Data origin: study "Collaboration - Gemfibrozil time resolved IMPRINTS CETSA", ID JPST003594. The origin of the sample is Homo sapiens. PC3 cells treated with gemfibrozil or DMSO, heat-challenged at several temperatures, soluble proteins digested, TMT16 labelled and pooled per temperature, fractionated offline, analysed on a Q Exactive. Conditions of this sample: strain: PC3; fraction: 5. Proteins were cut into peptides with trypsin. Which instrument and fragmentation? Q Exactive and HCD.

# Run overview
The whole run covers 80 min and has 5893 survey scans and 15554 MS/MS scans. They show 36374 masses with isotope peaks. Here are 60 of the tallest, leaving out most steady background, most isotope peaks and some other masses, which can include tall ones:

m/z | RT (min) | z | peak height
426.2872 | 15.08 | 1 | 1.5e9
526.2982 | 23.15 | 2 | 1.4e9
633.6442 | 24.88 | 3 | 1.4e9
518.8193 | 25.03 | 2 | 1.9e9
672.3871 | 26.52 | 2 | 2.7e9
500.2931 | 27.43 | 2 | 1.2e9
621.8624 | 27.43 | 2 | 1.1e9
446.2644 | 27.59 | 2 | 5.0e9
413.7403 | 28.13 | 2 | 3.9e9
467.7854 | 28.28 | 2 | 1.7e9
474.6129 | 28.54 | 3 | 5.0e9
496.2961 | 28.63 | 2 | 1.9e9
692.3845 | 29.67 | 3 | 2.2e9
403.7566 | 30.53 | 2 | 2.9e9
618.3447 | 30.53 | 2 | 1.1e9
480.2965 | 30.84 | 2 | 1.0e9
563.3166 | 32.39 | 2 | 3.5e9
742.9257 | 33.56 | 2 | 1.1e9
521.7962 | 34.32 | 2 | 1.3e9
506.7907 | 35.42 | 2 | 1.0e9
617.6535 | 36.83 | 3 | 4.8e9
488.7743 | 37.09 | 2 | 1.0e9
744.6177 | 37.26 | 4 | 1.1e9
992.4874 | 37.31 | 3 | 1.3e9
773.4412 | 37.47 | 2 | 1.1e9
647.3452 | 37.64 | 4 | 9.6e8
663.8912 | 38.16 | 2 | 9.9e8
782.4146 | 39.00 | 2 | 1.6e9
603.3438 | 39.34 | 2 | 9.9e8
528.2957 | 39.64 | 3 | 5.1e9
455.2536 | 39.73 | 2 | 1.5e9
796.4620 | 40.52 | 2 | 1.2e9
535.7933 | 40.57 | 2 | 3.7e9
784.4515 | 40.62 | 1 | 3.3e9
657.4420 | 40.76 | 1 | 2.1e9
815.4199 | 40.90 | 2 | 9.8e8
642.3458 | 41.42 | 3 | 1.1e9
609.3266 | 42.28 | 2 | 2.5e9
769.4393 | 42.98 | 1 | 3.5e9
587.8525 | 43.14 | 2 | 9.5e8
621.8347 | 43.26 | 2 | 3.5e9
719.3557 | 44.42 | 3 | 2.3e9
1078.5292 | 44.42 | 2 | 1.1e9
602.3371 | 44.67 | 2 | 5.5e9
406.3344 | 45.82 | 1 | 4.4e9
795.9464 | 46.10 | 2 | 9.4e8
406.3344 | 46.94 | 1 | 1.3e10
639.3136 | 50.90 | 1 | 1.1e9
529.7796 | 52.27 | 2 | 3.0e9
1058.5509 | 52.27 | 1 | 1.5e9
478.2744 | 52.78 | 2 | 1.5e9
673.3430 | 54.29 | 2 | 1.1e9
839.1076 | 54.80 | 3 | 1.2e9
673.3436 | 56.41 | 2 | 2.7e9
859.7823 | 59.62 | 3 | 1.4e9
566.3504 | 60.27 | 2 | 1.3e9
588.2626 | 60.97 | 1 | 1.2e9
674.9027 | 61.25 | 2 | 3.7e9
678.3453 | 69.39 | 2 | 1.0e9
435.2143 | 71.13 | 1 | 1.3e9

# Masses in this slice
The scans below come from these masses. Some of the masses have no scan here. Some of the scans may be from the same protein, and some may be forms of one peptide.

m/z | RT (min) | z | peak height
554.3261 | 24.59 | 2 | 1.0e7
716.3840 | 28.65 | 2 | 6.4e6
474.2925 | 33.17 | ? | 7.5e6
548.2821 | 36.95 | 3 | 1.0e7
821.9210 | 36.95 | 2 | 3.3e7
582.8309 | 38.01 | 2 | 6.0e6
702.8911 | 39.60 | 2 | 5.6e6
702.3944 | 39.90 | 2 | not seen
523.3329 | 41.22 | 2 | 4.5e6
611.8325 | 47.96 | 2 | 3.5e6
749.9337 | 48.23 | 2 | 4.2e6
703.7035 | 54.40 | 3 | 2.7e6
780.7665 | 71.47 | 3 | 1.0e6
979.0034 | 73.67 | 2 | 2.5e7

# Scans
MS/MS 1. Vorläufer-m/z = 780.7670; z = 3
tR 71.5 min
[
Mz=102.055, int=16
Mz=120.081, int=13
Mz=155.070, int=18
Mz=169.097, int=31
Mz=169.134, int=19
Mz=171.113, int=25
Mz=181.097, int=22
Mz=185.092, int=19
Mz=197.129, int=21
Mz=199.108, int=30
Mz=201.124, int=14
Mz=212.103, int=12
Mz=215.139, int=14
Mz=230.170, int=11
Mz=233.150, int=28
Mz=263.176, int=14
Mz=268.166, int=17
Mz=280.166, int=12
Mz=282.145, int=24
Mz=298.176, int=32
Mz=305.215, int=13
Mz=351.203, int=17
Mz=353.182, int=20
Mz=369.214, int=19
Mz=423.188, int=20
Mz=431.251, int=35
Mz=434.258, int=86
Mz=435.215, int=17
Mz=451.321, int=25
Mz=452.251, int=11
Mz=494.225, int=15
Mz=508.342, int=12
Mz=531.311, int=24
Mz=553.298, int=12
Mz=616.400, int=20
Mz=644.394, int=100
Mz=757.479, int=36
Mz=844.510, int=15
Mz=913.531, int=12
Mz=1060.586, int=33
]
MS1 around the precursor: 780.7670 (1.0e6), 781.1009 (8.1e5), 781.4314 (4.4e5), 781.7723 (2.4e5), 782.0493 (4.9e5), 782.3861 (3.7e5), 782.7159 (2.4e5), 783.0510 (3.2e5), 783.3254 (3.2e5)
Fragment annotation:
233.150: y2+ +TL
431.251: y4+ +PT
434.258: b1+ +[TMTpro]-E
531.311: b2+ +P
644.394: b3+ +I
757.479: b4+ +L
844.510: b5+ +S
1060.586: b7+ +SE
215.139: y2-H2O+
913.531: b6-H2O+
616.400: a3+
169.097: internal PA
169.134: internal PV-CO
171.113: internal AV
181.097: internal TP-H2O
185.092: internal PS
197.129: internal PV
199.108: internal TP
201.124: internal LS
268.166: internal PAV
280.166: internal VTP-H2O
282.145: internal PSP
298.176: internal VTP
353.182: internal PSPA
369.214: internal PAVT
452.251: internal PSPAV
553.298: internal PSPAVT
102.055: Imm-E
305.215: tag ion
Peptide call: [TMTpro]-EPILSSEPSPAVTPVTPTTL, 0.90

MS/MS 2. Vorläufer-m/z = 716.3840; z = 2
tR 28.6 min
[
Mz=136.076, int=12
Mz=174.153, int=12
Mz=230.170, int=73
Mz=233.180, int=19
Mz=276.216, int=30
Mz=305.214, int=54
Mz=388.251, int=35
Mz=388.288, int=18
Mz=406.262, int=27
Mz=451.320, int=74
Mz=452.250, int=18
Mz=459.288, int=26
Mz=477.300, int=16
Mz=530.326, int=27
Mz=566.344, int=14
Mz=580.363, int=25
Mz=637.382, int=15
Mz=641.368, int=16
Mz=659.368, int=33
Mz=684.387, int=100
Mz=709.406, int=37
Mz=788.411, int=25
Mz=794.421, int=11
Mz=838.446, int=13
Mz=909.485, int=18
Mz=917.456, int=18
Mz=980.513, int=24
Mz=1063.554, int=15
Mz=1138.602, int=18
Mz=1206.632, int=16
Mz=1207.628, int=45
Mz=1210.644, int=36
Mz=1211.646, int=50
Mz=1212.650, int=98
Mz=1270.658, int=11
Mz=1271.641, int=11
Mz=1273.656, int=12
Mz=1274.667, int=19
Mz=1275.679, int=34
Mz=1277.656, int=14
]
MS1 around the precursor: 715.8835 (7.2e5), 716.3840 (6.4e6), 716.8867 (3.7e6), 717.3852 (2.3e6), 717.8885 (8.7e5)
Fragment annotation:
451.320: y1+ +K[TMTpro]
580.363: y2+ +E
709.406: y3+ +E
838.446: y4+ +E
909.485: y5+ +A
980.513: y6+ +A
452.250: b1+ +[TMTpro]-M[Oxidation]
459.288: b2-CH4SO+
530.326: b3-CH4SO+
659.368: b4-CH4SO+
788.411: b5-CH4SO+
917.456: b6-CH4SO+
684.387: p-CH4SO++
305.214: tag ion
Peptide call: [TMTpro]-M[Oxidation]AAEEEK[TMTpro], 0.99

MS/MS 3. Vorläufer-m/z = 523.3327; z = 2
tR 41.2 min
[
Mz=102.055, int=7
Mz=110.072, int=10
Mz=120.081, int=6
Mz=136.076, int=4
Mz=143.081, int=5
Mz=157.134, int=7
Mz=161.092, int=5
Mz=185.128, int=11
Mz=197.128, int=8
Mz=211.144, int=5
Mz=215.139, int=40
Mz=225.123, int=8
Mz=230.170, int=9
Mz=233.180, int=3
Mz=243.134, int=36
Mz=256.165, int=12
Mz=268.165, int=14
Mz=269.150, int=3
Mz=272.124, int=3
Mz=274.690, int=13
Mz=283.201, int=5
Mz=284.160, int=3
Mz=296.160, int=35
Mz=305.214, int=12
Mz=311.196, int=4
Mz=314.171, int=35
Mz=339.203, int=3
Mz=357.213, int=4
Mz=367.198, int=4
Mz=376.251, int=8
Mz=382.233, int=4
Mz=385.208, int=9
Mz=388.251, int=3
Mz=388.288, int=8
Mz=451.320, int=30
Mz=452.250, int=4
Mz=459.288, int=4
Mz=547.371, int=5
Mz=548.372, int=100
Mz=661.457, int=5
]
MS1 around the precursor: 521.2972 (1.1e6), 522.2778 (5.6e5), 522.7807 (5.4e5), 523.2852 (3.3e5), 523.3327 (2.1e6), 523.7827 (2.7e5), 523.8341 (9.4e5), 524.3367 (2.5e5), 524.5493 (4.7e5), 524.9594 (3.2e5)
Fragment annotation:
451.320: y1+ +K[TMTpro]
548.372: y2+ +P
661.457: y3+ +L
243.134: b2+ +EL
314.171: b3+ +A
385.208: b4+ +A
225.123: b2-H2O+
296.160: b3-H2O+
367.198: b4-H2O+
102.055: a1+
215.139: a2+
357.213: a4+
143.081: internal AA
157.134: internal LA-CO
185.128: internal LA
211.144: internal LP
256.165: internal LAA
305.214: tag ion
Peptide call: ELAALPK[TMTpro], 0.98

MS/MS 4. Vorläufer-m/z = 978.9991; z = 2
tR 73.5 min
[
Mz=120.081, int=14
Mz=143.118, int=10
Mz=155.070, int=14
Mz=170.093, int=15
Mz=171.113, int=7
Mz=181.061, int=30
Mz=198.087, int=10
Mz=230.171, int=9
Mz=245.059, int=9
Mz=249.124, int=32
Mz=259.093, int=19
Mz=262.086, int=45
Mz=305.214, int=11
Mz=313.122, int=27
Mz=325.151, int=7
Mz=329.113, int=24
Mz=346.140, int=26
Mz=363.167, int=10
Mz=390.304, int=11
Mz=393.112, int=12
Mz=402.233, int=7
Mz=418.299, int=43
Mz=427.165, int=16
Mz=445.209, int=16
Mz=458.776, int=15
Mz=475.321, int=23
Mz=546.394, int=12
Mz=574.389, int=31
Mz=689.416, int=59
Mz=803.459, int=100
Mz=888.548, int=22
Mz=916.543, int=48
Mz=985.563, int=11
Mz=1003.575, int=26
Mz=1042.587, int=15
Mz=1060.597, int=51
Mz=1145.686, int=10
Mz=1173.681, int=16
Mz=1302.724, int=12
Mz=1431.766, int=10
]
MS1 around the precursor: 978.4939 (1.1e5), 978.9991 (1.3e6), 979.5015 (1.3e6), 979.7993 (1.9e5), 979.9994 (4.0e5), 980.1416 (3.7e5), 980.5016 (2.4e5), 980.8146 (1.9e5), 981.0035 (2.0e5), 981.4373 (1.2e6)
Fragment annotation: no ion series assigned
Peptide call: not identified

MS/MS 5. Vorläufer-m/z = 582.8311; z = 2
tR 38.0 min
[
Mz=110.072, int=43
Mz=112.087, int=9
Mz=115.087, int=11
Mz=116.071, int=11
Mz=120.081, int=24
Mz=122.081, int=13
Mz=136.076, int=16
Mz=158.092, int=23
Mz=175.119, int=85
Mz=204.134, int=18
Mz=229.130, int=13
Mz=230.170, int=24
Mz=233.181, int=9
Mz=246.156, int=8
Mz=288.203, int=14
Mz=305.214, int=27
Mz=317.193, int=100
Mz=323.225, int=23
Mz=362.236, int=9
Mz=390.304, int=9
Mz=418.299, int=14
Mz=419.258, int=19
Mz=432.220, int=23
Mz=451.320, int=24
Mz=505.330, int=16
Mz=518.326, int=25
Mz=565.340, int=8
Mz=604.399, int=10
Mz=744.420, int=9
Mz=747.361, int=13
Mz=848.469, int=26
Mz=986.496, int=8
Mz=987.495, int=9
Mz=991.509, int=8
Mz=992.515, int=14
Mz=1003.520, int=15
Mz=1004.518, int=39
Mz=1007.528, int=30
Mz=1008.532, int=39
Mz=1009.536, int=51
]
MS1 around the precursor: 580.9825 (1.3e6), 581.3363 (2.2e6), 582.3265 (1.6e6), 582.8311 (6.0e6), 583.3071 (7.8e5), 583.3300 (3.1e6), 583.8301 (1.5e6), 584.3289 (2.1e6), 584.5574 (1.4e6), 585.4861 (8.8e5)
Fragment annotation:
175.119: y1+ +R
246.156: y2+ +A
317.193: y3+ +A
432.220: y4+ +D
747.361: y7+ +SVE
418.299: b1+ +[TMTpro]-L
505.330: b2+ +S
604.399: b3+ +V
848.469: b5+ +ED
158.092: y1-NH3+
229.130: y2-NH3+
390.304: a1+
112.087: Imm-R-NH3
305.214: tag ion
Peptide call: [TMTpro]-LSVEDAAR, 0.99

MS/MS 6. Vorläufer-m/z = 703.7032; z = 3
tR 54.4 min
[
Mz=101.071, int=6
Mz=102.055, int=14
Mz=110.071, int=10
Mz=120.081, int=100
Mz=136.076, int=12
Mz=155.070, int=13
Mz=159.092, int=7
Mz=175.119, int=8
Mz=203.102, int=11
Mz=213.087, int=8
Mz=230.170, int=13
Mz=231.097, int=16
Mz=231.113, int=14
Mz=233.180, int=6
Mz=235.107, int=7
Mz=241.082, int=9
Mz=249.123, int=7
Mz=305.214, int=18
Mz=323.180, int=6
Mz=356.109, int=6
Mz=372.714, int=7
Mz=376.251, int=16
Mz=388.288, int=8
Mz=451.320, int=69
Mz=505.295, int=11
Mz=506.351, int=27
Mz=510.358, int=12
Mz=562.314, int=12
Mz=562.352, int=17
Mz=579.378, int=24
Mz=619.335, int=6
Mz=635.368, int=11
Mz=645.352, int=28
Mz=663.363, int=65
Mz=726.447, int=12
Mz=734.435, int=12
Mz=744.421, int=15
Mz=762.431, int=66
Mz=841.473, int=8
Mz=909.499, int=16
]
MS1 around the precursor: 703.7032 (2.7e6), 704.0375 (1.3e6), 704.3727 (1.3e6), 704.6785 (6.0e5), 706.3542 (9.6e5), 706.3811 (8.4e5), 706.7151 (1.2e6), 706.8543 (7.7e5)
Fragment annotation:
451.320: y1+ +K[TMTpro]
579.378: y2+ +Q
726.447: y3+ +F
841.473: y4+ +D
376.251: b1+ +[TMTpro]-A
505.295: b2+ +E
562.314: b3+ +G
663.363: b4+ +T
762.431: b5+ +V
909.499: b6+ +F
562.352: y2-NH3+
645.352: b4-H2O+
744.421: b5-H2O+
635.368: a4+
734.435: a5+
203.102: internal TE-CO
213.087: internal TE-H2O
231.097: internal TE
231.113: internal FT-H2O
249.123: internal FT
101.071: Imm-Q
102.055: Imm-E
120.081: Imm-F
305.214: tag ion
Peptide call: [TMTpro]-AEGTVFTEEDFQK[TMTpro], 0.99

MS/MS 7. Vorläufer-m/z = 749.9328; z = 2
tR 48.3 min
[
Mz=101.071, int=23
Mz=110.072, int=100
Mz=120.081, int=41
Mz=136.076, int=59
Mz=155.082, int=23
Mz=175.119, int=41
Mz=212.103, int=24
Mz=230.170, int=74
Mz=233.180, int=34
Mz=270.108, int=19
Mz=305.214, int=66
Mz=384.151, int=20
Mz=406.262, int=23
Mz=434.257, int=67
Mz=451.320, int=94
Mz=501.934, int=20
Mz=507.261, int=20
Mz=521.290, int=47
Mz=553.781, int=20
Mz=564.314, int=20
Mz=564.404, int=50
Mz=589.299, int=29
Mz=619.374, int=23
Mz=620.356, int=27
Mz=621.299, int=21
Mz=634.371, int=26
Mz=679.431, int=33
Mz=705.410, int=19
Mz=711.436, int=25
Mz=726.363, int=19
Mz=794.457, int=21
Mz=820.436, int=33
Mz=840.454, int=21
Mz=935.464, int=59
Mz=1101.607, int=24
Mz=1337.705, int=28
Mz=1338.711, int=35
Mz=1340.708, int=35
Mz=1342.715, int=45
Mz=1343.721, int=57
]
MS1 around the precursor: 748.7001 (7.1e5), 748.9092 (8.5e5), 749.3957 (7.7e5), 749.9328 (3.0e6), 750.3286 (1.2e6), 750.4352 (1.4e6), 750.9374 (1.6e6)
Fragment annotation:
451.320: y1+ +K[TMTpro]
564.404: y2+ +L
679.431: y3+ +D
794.457: y4+ +D
434.257: b1+ +[TMTpro]-E
521.290: b2+ +S
634.371: b3+ +L
705.410: b4+ +A
820.436: b5+ +D
935.464: b6+ +D
406.262: a1+
305.214: tag ion
Peptide call: [TMTpro]-ESLADDLK[TMTpro], 0.99

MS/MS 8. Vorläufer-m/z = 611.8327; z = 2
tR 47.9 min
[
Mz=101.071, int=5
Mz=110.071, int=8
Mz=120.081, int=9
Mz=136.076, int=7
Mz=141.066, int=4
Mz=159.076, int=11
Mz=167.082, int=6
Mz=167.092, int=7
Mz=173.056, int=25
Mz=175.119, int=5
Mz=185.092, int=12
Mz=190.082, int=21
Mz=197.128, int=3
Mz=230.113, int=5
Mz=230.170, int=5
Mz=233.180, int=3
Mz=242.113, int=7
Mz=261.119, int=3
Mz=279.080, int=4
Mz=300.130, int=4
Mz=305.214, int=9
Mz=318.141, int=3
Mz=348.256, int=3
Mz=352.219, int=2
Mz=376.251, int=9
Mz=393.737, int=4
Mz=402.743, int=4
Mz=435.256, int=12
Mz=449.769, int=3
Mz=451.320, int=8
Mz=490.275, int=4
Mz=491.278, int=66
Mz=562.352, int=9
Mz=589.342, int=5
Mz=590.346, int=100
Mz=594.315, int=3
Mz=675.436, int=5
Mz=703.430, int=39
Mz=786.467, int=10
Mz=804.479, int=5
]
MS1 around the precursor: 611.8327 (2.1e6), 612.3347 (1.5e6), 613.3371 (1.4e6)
Fragment annotation:
190.082: y2+ +GN
261.119: y3+ +A
318.141: y4+ +G
376.251: b1+ +[TMTpro]-A
491.278: b2+ +D
590.346: b3+ +V
703.430: b4+ +L
804.479: b5+ +T
173.056: y2-NH3+
300.130: y4-H2O+
786.467: b5-H2O+
348.256: a1+
562.352: a3+
675.436: a4+
141.066: internal TG-H2O
159.076: internal TG
230.113: internal TGA
305.214: tag ion
Peptide call: [TMTpro]-ADVLTTGAGN, 0.99

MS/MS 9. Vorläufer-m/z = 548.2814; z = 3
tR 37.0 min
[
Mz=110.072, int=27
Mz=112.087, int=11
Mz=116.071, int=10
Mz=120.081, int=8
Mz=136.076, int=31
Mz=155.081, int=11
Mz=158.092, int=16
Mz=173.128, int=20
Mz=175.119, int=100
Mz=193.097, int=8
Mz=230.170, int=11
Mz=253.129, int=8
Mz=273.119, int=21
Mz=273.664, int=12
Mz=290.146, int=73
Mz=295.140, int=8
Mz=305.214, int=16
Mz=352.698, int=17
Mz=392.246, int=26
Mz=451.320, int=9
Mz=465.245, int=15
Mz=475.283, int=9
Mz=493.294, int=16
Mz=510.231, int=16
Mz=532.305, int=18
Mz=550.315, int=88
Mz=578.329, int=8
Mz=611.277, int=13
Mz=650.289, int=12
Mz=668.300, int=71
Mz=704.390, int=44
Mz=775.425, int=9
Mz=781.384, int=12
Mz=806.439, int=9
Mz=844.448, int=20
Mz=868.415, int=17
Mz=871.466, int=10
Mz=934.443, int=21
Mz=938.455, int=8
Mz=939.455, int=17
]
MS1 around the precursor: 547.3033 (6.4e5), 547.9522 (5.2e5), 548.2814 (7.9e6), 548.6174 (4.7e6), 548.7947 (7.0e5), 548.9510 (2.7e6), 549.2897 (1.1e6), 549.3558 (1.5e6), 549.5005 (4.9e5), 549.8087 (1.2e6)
Fragment annotation:
175.119: y1+ +R
290.146: y2+ +D
510.231: y4+ +GY
611.277: y5+ +T
668.300: y6+ +G
781.384: y7+ +L
868.415: y8+ +S
939.455: y9+ +A
392.246: b1+ +[TMTpro]-S
493.294: b2+ +T
550.315: b3+ +G
704.390: b5+ +PG
775.425: b6+ +A
158.092: y1-NH3+
273.119: y2-NH3+
650.289: y6-H2O+
475.283: b2-H2O+
532.305: b3-H2O+
844.448: b7-H2O+
155.081: internal GP
112.087: Imm-R-NH3
136.076: Imm-Y
305.214: tag ion
Peptide call: [TMTpro]-STGPGASLGTGYDR, 0.99

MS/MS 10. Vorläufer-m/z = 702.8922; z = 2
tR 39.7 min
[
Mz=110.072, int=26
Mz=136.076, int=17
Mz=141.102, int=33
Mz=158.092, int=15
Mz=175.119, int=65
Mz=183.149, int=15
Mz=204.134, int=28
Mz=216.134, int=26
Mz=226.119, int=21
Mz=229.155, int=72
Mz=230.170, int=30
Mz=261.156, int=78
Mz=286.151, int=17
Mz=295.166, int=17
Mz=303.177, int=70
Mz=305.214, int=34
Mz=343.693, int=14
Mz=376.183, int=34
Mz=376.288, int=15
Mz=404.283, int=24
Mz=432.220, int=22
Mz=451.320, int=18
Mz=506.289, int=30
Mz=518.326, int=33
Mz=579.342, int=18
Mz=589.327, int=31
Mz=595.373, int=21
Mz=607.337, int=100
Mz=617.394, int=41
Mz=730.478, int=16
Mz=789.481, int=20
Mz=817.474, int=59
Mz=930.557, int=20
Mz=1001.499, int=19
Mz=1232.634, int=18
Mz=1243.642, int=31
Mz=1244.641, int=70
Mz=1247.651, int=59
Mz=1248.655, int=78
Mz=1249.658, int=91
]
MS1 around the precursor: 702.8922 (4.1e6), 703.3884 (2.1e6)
Fragment annotation:
175.119: y1+ +R
303.177: y2+ +Q
432.220: y3+ +E
1001.499: y8+
404.283: b1+ +[TMTpro]-V
518.326: b2+ +N
617.394: b3+ +V
730.478: b4+ +L
158.092: y1-NH3+
286.151: y2-NH3+
376.288: a1+
305.214: tag ion
Peptide call: [TMTpro]-VNVLNEEQR, 0.99

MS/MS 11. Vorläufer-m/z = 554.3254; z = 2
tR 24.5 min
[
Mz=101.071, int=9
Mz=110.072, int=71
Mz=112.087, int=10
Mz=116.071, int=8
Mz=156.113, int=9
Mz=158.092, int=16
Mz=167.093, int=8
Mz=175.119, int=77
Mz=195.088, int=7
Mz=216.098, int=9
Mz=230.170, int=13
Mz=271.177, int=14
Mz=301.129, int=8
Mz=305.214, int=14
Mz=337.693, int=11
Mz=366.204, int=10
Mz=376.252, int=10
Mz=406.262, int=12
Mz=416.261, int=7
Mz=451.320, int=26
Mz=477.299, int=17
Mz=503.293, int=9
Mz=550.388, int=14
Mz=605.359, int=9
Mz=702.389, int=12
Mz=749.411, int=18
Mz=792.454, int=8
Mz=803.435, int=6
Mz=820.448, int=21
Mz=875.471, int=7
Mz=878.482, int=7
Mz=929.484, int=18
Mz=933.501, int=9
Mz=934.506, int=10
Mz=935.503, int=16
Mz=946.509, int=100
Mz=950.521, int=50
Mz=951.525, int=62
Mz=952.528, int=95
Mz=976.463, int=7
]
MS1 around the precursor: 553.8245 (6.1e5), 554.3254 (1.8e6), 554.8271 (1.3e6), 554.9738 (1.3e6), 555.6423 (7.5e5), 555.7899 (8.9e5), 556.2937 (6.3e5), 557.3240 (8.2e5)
Fragment annotation:
175.119: y1+ +R
416.261: y4+ +GAL
503.293: y5+ +S
702.389: y7+ +AQ
406.262: b1+ +[TMTpro]-T
477.299: b2+ +A
605.359: b3+ +Q
749.411: b5+ +SG
820.448: b6+ +A
158.092: y1-NH3+
271.177: y2-NH3+
792.454: a6+
216.098: internal SGA
101.071: Imm-Q
112.087: Imm-R-NH3
305.214: tag ion
Peptide call: [TMTpro]-TAQSGALR, 0.99

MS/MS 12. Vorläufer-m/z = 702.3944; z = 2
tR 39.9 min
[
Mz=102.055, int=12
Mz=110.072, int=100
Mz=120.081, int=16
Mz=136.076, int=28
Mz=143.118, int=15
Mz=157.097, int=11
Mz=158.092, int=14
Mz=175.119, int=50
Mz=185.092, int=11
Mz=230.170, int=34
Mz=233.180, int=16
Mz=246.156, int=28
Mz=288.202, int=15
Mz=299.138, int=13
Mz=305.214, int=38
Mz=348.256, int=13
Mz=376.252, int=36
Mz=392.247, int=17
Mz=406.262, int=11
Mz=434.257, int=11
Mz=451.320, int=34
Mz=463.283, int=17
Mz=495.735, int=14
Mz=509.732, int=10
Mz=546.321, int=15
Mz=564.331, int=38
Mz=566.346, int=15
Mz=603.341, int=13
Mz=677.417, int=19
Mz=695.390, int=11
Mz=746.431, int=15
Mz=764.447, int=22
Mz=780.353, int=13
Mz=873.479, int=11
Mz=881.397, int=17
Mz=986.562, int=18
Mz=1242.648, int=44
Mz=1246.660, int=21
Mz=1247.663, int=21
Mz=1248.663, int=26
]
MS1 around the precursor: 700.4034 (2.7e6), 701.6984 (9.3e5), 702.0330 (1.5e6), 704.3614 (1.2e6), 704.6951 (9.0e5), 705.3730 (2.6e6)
Fragment annotation:
175.119: y1+ +R
246.156: y2+ +A
376.252: b1+ +[TMTpro]-A
158.092: y1-NH3+
348.256: a1+
102.055: Imm-E
305.214: tag ion
Peptide call: [TMTpro]-ALASVGPEEAR, 0.90

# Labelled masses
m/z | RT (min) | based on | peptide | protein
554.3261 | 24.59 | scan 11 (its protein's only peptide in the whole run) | [TMTpro]-TAQSGALR | TXLNA (rests on one peptide)
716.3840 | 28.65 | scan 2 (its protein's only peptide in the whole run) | [TMTpro]-M[Oxidation]AAEEEK[TMTpro] | ADSL (rests on one peptide)
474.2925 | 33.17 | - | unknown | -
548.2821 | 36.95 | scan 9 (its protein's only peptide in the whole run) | [TMTpro]-STGPGASLGTGYDR | CLDN3 (rests on one peptide)
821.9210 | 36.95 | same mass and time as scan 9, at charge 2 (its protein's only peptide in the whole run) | [TMTpro]-STGPGASLGTGYDR | CLDN3 (rests on one peptide)
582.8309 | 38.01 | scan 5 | [TMTpro]-LSVEDAAR | CAT
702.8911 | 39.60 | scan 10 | [TMTpro]-VNVLNEEQR | CAT
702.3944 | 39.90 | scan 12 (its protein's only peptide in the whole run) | [TMTpro]-ALASVGPEEAR | ITPKB (rests on one peptide)
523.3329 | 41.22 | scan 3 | ELAALPK[TMTpro] | LRRC59
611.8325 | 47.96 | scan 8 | [TMTpro]-ADVLTTGAGN | CAT
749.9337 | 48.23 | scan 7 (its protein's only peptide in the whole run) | [TMTpro]-ESLADDLK[TMTpro] | WDSUB1 (rests on one peptide)
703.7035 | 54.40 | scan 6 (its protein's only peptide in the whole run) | [TMTpro]-AEGTVFTEEDFQK[TMTpro] | RPS19BP1 (rests on one peptide)
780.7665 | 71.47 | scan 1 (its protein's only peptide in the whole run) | [TMTpro]-EPILSSEPSPAVTPVTPTTL | SNX2 (rests on one peptide)
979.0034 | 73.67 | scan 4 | unknown | -

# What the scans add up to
- Scans 5, 8 and 10: 3 peptides of Catalase (CAT, P04040). These scans cover residues 24-33, 245-252 and 448-456 of its 527 residues.